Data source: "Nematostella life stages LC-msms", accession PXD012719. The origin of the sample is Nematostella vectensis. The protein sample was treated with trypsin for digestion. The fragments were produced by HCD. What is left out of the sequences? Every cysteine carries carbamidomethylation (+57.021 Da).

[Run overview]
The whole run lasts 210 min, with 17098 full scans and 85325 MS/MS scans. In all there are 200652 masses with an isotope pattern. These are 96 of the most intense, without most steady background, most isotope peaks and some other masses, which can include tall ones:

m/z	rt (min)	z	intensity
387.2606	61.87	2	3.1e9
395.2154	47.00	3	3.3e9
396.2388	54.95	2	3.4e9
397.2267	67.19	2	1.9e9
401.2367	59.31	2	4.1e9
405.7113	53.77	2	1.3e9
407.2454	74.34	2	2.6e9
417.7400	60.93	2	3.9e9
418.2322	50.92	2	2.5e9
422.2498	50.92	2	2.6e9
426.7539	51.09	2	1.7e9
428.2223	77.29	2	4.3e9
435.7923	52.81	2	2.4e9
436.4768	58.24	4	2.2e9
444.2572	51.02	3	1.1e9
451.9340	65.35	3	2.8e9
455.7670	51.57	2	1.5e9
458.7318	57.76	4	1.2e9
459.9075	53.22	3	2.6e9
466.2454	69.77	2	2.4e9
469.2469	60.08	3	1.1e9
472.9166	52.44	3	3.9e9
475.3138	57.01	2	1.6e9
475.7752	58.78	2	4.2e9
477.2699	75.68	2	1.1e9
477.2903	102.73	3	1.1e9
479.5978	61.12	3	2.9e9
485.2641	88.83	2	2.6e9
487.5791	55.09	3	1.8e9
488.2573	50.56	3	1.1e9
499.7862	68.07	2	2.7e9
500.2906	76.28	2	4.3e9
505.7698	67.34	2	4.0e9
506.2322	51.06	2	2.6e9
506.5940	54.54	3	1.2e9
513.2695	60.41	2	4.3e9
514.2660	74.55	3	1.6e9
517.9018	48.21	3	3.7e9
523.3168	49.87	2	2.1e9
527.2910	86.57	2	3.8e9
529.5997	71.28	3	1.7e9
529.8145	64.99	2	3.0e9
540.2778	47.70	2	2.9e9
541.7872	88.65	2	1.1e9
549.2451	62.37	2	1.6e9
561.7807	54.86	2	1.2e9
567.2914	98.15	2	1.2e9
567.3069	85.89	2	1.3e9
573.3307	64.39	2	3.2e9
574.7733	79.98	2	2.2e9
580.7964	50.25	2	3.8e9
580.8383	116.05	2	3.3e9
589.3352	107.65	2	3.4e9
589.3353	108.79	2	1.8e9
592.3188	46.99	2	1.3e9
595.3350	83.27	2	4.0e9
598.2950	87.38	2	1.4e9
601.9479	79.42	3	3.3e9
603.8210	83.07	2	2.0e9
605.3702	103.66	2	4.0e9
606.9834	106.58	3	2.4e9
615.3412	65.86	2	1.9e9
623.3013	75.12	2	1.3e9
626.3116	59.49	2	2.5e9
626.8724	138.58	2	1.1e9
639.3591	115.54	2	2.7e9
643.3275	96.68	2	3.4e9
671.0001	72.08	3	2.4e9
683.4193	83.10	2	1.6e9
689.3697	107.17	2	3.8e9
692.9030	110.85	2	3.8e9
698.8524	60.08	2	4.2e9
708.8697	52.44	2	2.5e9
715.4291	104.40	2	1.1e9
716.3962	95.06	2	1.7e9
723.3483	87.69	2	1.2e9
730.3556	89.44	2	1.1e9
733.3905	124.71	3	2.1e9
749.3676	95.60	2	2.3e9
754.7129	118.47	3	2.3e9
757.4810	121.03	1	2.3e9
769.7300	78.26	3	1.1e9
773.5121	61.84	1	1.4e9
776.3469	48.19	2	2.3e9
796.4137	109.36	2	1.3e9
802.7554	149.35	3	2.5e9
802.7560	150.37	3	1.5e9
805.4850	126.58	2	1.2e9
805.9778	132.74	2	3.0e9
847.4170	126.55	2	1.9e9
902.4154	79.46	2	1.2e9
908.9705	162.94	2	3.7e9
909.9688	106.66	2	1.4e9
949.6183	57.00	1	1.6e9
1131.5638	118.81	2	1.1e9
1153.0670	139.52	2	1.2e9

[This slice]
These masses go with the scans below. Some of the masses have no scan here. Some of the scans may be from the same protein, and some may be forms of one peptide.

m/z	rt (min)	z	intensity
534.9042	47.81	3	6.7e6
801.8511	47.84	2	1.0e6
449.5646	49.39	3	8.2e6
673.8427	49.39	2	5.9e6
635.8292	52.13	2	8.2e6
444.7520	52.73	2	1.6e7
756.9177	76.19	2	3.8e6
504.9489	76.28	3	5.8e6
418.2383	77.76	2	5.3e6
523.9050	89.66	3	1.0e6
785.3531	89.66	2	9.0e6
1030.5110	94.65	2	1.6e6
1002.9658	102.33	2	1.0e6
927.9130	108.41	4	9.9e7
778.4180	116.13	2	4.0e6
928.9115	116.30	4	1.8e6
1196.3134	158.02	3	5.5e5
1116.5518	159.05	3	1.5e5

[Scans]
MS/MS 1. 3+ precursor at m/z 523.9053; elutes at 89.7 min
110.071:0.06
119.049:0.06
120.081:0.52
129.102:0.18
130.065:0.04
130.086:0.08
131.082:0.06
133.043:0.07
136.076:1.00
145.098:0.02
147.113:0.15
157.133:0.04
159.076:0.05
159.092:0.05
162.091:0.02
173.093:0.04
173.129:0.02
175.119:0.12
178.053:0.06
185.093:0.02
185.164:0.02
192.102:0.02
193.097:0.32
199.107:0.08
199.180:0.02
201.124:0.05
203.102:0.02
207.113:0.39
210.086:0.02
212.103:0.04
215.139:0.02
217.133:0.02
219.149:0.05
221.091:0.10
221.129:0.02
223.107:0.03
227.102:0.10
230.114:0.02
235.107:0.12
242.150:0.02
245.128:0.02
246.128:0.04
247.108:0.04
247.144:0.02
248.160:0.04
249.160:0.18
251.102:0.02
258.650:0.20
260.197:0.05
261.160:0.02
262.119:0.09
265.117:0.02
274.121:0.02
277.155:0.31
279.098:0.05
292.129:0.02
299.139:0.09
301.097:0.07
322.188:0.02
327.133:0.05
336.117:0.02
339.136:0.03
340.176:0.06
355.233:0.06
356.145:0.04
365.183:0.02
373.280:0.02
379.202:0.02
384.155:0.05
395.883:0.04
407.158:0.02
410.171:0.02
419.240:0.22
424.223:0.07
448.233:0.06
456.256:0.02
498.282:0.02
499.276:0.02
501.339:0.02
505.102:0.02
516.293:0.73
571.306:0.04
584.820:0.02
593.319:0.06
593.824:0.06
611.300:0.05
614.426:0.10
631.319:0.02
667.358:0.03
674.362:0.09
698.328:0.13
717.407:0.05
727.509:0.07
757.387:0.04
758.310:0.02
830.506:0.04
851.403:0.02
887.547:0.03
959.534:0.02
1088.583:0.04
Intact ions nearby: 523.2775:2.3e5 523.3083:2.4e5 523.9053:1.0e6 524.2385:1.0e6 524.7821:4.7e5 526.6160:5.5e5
Rank 1: GYYYTAGYDPPFR
Confidence in the match: 0.99
From: Heme-binding protein 1 (NEMVEDRAFT_v1g111050, A7SAG2)
Identified fragments: {"y1": 175.12, "y2": 322.19, "y3": 419.24, "y4": 516.29, "y4 2+": 258.65, "y5": 631.32, "y7": 851.40, "b2": 221.09, "b3": 384.16, "y4-H2O": 498.28, "b7-H2O": 758.31, "a2": 193.10, "TA-CO internal": 145.10, "TA internal": 173.09, "TAG-H2O internal": 212.10, "PF-CO internal": 217.13, "TAG internal": 230.11, "PF internal": 245.13, "YT-H2O internal": 247.11, "YD-CO internal": 251.10, "YT internal": 265.12, "YD internal": 279.10, "AGY internal": 292.13, "YY-CO internal": 299.14, "YY internal": 327.13, "GYD internal": 336.12, "AGYD internal": 407.16, "F immonium": 120.08, "Y immonium": 136.08}

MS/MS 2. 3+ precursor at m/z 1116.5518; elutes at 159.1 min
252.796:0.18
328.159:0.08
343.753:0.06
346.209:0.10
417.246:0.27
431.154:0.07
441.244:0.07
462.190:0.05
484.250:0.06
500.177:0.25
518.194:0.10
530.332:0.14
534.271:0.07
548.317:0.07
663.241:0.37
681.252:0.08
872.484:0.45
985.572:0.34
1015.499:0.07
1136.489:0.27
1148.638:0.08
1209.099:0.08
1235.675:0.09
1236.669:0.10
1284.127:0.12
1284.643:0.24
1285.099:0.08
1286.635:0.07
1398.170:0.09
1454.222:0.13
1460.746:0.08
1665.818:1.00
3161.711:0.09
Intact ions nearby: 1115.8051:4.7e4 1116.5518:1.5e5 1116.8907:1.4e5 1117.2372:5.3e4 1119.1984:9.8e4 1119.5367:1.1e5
Rank 1: none found

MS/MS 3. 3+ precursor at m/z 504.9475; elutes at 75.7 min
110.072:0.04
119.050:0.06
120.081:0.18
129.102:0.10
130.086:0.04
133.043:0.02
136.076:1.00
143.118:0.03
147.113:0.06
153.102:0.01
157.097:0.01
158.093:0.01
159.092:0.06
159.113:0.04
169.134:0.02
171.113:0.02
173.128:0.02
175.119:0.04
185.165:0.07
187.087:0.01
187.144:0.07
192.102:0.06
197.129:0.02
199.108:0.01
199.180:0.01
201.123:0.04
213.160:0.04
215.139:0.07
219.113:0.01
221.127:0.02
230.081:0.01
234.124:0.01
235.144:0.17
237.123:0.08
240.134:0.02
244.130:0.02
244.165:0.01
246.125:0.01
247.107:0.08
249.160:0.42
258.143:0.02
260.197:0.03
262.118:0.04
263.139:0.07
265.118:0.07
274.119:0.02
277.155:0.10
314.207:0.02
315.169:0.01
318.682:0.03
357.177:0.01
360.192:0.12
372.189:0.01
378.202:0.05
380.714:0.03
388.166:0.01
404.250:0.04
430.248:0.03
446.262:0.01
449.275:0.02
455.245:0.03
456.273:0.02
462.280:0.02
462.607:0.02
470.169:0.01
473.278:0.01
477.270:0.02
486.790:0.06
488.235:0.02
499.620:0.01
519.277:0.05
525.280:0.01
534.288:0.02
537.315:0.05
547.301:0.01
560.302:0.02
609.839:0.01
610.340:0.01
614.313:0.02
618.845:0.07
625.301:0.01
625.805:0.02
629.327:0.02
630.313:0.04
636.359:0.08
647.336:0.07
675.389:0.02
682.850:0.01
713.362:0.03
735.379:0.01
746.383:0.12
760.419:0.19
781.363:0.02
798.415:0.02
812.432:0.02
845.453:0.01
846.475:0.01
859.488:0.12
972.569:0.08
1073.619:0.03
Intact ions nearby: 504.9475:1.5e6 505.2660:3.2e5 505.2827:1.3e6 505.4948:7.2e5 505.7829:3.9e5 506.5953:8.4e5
Rank 1: YLYTLVIQDKEK
Confidence in the match: 0.99
From: Large ribosomal subunit protein eL38 (NEMVEDRAFT_v1g226298, A7RKV4)
Identified fragments: {"y1": 147.11, "y3": 404.25, "y4": 519.28, "y5": 647.34, "y6": 760.42, "y6 2+": 380.71, "y7": 859.49, "y7 2+": 430.25, "y8": 972.57, "y8 2+": 486.79, "y9": 1073.62, "y9 2+": 537.32, "y10 2+": 618.85, "y11 2+": 675.39, "b2": 277.16, "y1-H2O": 129.10, "y1-NH3": 130.09, "y2-H2O": 258.14, "y5-H2O": 629.33, "y5-NH3": 630.31, "y5-H2O 2+": 315.17, "y10-H2O 2+": 609.84, "b10-H2O 2+": 610.34, "a2": 249.16, "LV-CO internal": 185.17, "TL-CO internal": 187.14, "TL-H2O internal": 197.13, "LV internal": 213.16, "TL internal": 215.14, "YT-CO internal": 237.12, "DK internal": 244.13, "YT-H2O internal": 247.11, "YT internal": 265.12, "TLV internal": 314.21, "IQD internal": 357.18, "LYT-H2O internal": 360.19, "QDK internal": 372.19, "LYT internal": 378.20, "YTLV internal": 477.27, "Y immonium": 136.08}

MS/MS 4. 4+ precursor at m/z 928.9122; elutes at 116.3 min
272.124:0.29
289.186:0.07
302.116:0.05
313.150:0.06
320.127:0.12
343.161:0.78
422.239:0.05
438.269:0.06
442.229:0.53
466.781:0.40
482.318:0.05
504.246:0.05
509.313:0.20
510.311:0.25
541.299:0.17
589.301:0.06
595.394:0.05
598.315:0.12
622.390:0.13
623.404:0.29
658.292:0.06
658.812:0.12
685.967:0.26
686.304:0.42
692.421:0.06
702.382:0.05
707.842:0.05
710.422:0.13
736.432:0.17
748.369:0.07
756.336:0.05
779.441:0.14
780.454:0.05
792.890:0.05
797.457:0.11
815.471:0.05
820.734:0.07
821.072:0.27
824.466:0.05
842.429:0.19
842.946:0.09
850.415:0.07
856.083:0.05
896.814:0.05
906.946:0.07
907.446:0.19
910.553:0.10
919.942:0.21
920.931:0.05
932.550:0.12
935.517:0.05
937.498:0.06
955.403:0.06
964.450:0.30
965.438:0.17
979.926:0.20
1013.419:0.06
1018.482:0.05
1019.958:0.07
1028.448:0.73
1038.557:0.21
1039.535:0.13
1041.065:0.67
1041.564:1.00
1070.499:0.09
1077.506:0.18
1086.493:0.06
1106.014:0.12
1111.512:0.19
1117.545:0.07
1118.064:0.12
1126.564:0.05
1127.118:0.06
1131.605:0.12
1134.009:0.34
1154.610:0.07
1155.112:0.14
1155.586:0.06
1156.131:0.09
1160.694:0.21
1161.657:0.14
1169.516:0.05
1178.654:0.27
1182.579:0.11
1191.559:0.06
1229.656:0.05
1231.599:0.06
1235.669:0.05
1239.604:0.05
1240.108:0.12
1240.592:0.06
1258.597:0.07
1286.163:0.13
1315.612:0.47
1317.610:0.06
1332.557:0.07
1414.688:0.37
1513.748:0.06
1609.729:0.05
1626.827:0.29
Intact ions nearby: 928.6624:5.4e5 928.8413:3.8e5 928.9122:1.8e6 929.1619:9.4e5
Rank 1: SMTMSFFTSPSQLPNPPAADDETVFHEENPEMK via the M+1 peak
Confidence in the match: 0.60
Also possible: anything else (0.40)
From: Heme-binding protein 1 (NEMVEDRAFT_v1g111050, A7SAG2), if the peptide is right
Identified fragments: {"y4": 504.25, "y8": 1013.42, "y17 2+": 979.93, "y18 2+": 1028.45, "y18 3+": 685.97, "y20 2+": 1134.01, "y20 3+": 756.34, "b3": 320.13, "b12": 1332.56, "b3-H2O": 302.12, "y18 3+ isotope": 686.30}

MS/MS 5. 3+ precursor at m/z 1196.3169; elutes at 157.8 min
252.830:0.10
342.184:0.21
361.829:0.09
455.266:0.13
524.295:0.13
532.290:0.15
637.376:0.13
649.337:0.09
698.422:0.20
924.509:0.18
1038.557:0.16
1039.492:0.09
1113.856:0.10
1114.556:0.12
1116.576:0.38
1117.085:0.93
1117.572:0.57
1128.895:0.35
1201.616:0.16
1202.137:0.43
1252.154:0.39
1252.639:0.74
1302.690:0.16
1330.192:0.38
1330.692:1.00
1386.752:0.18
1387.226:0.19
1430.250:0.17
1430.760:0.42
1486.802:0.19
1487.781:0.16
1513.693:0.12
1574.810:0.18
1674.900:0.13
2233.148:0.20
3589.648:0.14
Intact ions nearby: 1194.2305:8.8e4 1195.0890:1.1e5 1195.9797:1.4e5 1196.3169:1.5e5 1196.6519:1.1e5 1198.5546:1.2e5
Rank 1: ASIPMILSLGVTGLPFAGADVGGFFKNPEPELLAR via the M+2 peak
Confidence in the match: 0.90
From: Glucosidase II subunit alpha (NEMVEDRAFT_v1g238696, A7RJ81)
Identified fragments: {"y6": 698.42, "y8": 924.51, "y9": 1038.56, "y14": 1574.81, "y21 2+": 1116.58, "y23 2+": 1201.62, "y24 2+": 1252.15, "y26 2+": 1330.19, "y27 2+": 1386.75, "y28 2+": 1430.25, "y29 2+": 1486.80, "IPM internal": 342.18, "IPMI internal": 455.27, "y21 2+ isotope": 1117.09, "y26 2+ isotope": 1330.69, "y28 2+ isotope": 1430.76}

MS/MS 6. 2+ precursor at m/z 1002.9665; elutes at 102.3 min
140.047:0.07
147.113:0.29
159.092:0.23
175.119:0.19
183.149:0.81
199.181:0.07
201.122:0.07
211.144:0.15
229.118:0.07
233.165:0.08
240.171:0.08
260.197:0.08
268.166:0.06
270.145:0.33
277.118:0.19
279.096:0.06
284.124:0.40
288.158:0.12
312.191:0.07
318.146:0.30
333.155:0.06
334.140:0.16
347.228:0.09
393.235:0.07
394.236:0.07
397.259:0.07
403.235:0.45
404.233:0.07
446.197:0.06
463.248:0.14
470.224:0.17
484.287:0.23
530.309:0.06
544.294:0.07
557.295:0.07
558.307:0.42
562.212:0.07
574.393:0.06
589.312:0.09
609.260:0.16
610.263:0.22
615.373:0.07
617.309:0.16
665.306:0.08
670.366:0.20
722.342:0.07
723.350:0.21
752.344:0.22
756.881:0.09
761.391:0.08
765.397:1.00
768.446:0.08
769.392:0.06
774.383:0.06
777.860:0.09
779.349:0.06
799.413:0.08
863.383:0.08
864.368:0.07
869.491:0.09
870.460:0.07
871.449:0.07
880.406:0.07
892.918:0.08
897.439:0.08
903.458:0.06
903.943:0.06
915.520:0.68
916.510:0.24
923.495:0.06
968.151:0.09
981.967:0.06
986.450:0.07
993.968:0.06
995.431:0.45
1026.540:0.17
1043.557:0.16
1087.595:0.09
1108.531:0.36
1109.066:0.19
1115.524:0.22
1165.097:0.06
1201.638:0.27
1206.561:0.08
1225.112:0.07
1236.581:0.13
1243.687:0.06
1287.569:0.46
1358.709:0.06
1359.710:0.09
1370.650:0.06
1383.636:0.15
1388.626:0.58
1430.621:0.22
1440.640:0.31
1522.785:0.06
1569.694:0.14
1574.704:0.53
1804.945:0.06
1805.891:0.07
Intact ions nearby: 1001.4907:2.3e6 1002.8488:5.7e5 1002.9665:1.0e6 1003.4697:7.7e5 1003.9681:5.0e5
Rank 1: YGPIWTGDNMAEWSHLK
Confidence in the match: 0.99
From: Glucosidase II subunit alpha (NEMVEDRAFT_v1g238696, A7RJ81)
Identified fragments: {"y1": 147.11, "y2": 260.20, "y3": 397.26, "y4": 484.29, "y5": 670.37, "y6": 799.41, "y7": 870.46, "y9": 1115.52, "y11": 1287.57, "y12": 1388.63, "y13": 1574.70, "y15 2+": 892.92, "b3": 318.15, "b5": 617.31, "y13-NH3 2+": 779.35, "b9-H2O": 986.45, "b15-H2O 2+": 864.37, "a5": 589.31, "precursor-H2O 2+": 993.97, "GPI internal": 268.17, "W immonium": 159.09}

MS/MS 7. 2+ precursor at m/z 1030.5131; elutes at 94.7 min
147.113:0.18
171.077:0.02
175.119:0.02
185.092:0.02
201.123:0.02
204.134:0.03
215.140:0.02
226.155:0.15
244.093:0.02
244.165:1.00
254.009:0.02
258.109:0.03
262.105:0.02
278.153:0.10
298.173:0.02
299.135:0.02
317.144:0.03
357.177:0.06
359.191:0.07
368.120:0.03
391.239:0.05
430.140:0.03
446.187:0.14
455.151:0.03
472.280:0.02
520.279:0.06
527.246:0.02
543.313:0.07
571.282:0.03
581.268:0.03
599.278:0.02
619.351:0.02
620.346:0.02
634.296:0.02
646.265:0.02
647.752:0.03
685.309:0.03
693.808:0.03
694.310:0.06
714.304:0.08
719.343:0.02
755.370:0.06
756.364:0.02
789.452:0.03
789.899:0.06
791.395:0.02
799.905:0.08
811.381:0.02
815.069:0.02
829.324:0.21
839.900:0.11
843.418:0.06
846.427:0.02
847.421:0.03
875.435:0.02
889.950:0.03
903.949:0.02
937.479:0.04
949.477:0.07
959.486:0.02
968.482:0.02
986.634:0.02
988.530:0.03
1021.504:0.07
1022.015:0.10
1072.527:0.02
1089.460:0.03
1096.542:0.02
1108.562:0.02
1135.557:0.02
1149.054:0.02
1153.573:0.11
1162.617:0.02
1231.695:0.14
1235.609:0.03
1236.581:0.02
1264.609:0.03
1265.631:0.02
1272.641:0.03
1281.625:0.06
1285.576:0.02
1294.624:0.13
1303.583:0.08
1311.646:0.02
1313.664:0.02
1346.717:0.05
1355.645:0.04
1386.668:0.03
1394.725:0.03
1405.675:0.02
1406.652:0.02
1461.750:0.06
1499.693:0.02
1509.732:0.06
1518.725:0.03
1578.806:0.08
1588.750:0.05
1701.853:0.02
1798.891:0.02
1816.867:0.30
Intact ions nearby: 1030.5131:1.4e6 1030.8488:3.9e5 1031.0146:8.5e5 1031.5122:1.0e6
Rank 1: SSSLSHDDPYTLTLALDPK
Confidence in the match: 0.99
From: Glucosidase II subunit alpha (NEMVEDRAFT_v1g238696, A7RJ81)
Identified fragments: {"y1": 147.11, "y2": 244.17, "y3": 359.19, "y4": 472.28, "y5": 543.31, "y11": 1231.70, "y12": 1346.72, "y13": 1461.75, "y14 2+": 799.91, "y15 2+": 843.42, "y16": 1798.89, "b3": 262.11, "b6": 599.28, "b7": 714.30, "b8": 829.32, "b10": 1089.46, "b12": 1303.58, "b15": 1588.75, "b16": 1701.85, "b17": 1816.87, "y2-H2O": 226.16, "y14-NH3 2+": 791.40, "b3-H2O": 244.09, "b4-H2O": 357.18, "b6-H2O": 581.27, "b12-H2O": 1285.58, "b13-H2O 2+": 693.81, "b14-H2O": 1499.69, "a6": 571.28, "precursor-H2O 2+": 1021.50, "precursor-NH3 2+": 1022.02, "SL internal": 201.12, "TL internal": 215.14, "HDD internal": 368.12, "SHDD internal": 455.15}

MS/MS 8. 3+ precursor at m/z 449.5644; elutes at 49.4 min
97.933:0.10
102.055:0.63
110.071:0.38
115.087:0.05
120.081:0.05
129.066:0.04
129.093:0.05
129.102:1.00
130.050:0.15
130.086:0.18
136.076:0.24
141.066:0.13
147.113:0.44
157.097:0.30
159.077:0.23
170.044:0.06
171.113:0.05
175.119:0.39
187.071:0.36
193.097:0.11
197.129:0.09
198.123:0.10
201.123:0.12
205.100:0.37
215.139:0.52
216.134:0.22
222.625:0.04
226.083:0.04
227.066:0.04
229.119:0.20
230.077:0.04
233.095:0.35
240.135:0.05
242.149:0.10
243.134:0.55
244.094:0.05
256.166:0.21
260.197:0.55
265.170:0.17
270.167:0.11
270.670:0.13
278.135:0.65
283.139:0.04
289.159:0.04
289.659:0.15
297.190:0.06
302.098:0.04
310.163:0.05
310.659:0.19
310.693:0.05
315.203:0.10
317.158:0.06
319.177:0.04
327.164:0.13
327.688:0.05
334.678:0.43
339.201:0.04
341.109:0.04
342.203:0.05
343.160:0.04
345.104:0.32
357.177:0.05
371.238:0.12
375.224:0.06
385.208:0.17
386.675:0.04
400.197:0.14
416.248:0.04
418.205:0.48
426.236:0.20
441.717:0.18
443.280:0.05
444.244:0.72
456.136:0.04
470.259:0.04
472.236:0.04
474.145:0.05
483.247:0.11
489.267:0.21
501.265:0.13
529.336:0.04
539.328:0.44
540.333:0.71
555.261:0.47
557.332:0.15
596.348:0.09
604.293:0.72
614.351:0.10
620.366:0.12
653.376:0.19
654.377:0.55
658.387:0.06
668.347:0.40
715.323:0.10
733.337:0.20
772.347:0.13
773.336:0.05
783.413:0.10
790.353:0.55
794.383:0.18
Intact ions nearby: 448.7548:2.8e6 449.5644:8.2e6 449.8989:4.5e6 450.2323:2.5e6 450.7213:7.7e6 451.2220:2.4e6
Rank 1: SKVEIGEDNDIK
Confidence in the match: 0.99
From: Heme-binding protein 1 (NEMVEDRAFT_v1g111050, A7SAG2)
Identified fragments: {"y1": 147.11, "y2": 260.20, "y3": 375.22, "y4": 489.27, "y5": 604.29, "y6": 733.34, "y7": 790.35, "b2": 216.13, "b3": 315.20, "b4": 444.24, "b4 2+": 222.63, "b5": 557.33, "b6": 614.35, "y1-H2O": 129.10, "y1-NH3": 130.09, "y4-NH3": 472.24, "y6-H2O": 715.32, "y7-H2O": 772.35, "y7-NH3": 773.34, "y7-H2O 2+": 386.68, "b2-H2O": 198.12, "b3-H2O": 297.19, "b4-H2O": 426.24, "a4": 416.25, "a5": 529.34, "GED internal": 302.10, "VEI internal": 342.20, "NDI internal": 343.16, "DND internal": 345.10, "EDND internal": 474.15, "E immonium": 102.06}
Further peaks fit a co-eluting peptide: LENPAPVR, charge 2, m/z 448.25; its peaks: y1 175.12, b2 243.13, b3 357.18, y3 371.24, y5 539.33, y6 653.38

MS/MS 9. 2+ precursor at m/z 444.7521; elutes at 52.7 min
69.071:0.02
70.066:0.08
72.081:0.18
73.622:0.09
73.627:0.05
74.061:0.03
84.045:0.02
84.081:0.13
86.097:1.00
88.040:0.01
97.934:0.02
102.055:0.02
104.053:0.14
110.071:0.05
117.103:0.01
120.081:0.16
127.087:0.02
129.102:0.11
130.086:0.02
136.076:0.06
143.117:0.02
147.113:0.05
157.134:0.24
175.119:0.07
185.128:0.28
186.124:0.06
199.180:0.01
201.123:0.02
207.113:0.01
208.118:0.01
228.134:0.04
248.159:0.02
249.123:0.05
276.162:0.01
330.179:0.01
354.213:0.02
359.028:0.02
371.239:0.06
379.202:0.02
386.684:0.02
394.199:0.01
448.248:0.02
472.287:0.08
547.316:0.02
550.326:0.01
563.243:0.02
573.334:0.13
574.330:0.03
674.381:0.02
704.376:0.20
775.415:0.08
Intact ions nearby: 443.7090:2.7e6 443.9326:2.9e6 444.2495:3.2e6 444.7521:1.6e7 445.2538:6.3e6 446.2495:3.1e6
Rank 1: IAMTTPVR
Confidence in the match: 0.99
From: Heme-binding protein 1 (NEMVEDRAFT_v1g111050, A7SAG2)
Identified fragments: {"y1": 175.12, "y3": 371.24, "y4": 472.29, "y5": 573.33, "y6": 704.38, "y7": 775.42, "b2": 185.13, "y3-NH3": 354.21, "y4-NH3 2+": 228.13, "y7-H2O 2+": 379.20, "a2": 157.13, "P immonium": 70.07, "V immonium": 72.08, "T immonium": 74.06, "L/I immonium": 86.10, "M immonium": 104.05}

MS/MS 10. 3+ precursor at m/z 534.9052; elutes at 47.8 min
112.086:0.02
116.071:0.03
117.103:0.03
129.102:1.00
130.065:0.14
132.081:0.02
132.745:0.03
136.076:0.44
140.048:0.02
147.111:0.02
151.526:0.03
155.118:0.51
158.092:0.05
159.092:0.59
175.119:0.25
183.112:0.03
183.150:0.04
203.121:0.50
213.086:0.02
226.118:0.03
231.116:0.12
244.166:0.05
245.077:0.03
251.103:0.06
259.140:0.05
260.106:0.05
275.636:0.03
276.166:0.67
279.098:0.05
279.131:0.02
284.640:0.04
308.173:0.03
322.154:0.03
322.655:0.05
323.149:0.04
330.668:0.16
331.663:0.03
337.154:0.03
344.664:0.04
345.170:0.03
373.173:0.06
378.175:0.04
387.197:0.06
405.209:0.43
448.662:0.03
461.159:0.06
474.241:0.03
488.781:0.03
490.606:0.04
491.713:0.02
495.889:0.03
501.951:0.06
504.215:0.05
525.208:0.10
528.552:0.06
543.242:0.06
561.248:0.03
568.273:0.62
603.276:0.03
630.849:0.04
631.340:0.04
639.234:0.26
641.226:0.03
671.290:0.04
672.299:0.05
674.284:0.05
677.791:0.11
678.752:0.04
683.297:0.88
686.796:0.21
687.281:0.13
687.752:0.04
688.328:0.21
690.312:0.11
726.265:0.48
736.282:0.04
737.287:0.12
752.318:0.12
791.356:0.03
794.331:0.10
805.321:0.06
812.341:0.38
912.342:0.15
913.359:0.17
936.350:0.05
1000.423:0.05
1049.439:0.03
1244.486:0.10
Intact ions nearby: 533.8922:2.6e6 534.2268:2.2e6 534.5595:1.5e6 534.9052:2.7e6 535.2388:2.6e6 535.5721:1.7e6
Rank 1: VMKDESTEDYETR
Confidence in the match: 0.99
From: Heme-binding protein 1 (NEMVEDRAFT_v1g111050, A7SAG2)
Identified fragments: {"y1": 175.12, "y2": 276.17, "y3": 405.21, "y4": 568.27, "y4 2+": 284.64, "y5": 683.30, "y6": 812.34, "y8": 1000.42, "y10": 1244.49, "y11 2+": 686.80, "y12 2+": 752.32, "b2": 231.12, "b4": 474.24, "b5": 603.28, "b6": 690.31, "b7": 791.36, "y1-NH3": 158.09, "y2-NH3": 259.14, "y3-H2O": 387.20, "y4-H2O 2+": 275.64, "y6-H2O": 794.33, "y8-H2O 2+": 491.71, "y11-H2O 2+": 677.79, "b6-H2O": 672.30, "a2": 203.12, "DE internal": 245.08, "DY-CO internal": 251.10, "DY internal": 279.10, "KDE internal": 373.17, "MKDE internal": 504.22, "R-NH3 immonium": 112.09, "Y immonium": 136.08}

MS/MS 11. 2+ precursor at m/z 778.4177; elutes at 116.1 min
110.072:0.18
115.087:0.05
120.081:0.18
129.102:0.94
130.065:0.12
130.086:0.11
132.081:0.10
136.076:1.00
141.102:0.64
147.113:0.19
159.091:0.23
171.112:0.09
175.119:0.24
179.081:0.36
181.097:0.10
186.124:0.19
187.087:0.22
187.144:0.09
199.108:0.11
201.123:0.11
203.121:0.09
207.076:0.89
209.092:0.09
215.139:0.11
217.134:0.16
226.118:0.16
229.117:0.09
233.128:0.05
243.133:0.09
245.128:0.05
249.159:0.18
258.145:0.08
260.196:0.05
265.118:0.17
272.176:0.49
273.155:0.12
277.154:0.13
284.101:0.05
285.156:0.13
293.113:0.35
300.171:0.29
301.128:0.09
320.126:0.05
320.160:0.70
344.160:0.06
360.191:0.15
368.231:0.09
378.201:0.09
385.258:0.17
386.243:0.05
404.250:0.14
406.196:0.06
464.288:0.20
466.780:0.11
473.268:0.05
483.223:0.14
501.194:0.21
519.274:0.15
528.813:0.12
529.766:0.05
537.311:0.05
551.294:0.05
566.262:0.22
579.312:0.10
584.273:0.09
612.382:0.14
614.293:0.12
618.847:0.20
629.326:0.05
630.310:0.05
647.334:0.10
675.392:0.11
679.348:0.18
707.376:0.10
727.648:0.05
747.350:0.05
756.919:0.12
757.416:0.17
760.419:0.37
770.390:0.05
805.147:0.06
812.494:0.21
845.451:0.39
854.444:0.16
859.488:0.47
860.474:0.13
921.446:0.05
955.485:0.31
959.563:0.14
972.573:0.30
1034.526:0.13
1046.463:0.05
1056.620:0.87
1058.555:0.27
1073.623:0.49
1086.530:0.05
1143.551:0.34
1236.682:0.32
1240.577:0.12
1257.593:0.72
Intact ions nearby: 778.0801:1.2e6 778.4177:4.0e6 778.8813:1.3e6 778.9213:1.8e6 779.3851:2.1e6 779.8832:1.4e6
Against scan 3, the neutral mass is about 43.00 Da heavier. The peaks in common include scan 3's y5, y6, y7, y8, y9, y9 2+, y10 2+ and y11 2+. Shifted by that mass: scan 3's b2 to 320.16.
Rank 1: (carb)-YLYTLVIQDKEK
Confidence in the match: 0.90
From: Large ribosomal subunit protein eL38 (NEMVEDRAFT_v1g226298, A7RKV4)
Identified fragments: {"y1": 147.11, "y3": 404.25, "y4": 519.27, "y5": 647.33, "y6": 760.42, "y7": 859.49, "y8": 972.57, "y9": 1073.62, "y9 2+": 537.31, "y10": 1236.68, "y10 2+": 618.85, "y11 2+": 675.39, "b1": 207.08, "b2": 320.16, "b3": 483.22, "b4": 584.27, "y1-H2O": 129.10, "y1-NH3": 130.09, "y2-H2O": 258.15, "y3-H2O": 386.24, "y5-H2O": 629.33, "y5-NH3": 630.31, "b4-H2O": 566.26, "b5-H2O": 679.35, "a1": 179.08, "LYT-H2O internal": 360.19, "LYT internal": 378.20, "Y immonium": 136.08}

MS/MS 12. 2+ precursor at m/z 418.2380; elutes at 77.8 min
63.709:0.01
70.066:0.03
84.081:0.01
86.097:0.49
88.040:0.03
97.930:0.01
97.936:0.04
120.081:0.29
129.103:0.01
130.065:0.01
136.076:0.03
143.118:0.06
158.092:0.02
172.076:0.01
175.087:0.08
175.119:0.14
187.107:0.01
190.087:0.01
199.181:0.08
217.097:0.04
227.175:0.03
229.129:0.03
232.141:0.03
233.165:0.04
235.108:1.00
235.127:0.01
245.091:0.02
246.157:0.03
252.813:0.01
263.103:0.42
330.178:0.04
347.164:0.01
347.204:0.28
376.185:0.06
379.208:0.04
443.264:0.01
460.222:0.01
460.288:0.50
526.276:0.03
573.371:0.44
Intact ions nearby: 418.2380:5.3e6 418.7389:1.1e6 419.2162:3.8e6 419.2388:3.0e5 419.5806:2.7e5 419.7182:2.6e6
Rank 1: DFLITAR
Confidence in the match: 0.99
From: Large ribosomal subunit protein eL38 (NEMVEDRAFT_v1g226298, A7RKV4)
Identified fragments: {"y1": 175.12, "y2": 246.16, "y3": 347.20, "y4": 460.29, "y5": 573.37, "b2": 263.10, "b3": 376.19, "y1-NH3": 158.09, "y2-NH3": 229.13, "y3-NH3": 330.18, "y4-NH3": 443.26, "b2-H2O": 245.09, "a1": 88.04, "a2": 235.11, "LI-CO internal": 199.18, "LI internal": 227.18, "L/I immonium": 86.10, "F immonium": 120.08}

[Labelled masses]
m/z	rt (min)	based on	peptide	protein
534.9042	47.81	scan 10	VMKDESTEDYETR	Heme-binding protein 1 (A7SAG2)
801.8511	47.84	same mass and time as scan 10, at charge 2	VMKDESTEDYETR	Heme-binding protein 1 (A7SAG2)
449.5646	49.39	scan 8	SKVEIGEDNDIK	Heme-binding protein 1 (A7SAG2)
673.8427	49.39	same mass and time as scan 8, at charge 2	SKVEIGEDNDIK	Heme-binding protein 1 (A7SAG2)
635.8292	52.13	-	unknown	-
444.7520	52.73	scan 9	IAMTTPVR	Heme-binding protein 1 (A7SAG2)
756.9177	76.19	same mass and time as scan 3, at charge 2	YLYTLVIQDKEK	Large ribosomal subunit protein eL38 (A7RKV4)
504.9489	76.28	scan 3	YLYTLVIQDKEK	Large ribosomal subunit protein eL38 (A7RKV4)
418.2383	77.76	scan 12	DFLITAR	Large ribosomal subunit protein eL38 (A7RKV4)
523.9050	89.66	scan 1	GYYYTAGYDPPFR	Heme-binding protein 1 (A7SAG2)
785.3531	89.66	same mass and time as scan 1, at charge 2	GYYYTAGYDPPFR	Heme-binding protein 1 (A7SAG2)
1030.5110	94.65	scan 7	SSSLSHDDPYTLTLALDPK	Glucosidase II subunit alpha (A7RJ81)
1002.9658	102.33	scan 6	YGPIWTGDNMAEWSHLK	Glucosidase II subunit alpha (A7RJ81)
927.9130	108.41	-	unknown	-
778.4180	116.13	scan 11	(carb)-YLYTLVIQDKEK	Large ribosomal subunit protein eL38 (A7RKV4)
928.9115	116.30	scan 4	SMTMSFFTSPSQLPNPPAADDETVFHEENPEMK via the M+1 peak (uncertain)	Heme-binding protein 1 (A7SAG2), if the peptide is right
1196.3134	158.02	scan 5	ASIPMILSLGVTGLPFAGADVGGFFKNPEPELLAR via the M+2 peak	Glucosidase II subunit alpha (A7RJ81)
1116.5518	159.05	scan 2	unknown	-

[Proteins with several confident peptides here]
- Scans 1, 8, 9 and 10: 4 peptides of Heme-binding protein 1 (NEMVEDRAFT_v1g111050, A7SAG2). These scans cover residues 4-16, 58-77 and 146-158 of its 174 residues. Scan 4 may belong here too.
- Scans 3, 11 and 12: 2 peptides of Large ribosomal subunit protein eL38 (NEMVEDRAFT_v1g226298, A7RKV4). These scans cover residues 10-16 and 41-52 of its 70 residues.
- Scans 5, 6 and 7: 3 peptides of Glucosidase II subunit alpha (NEMVEDRAFT_v1g238696, A7RJ81). These scans cover residues 552-603 and 760-778 of its 917 residues.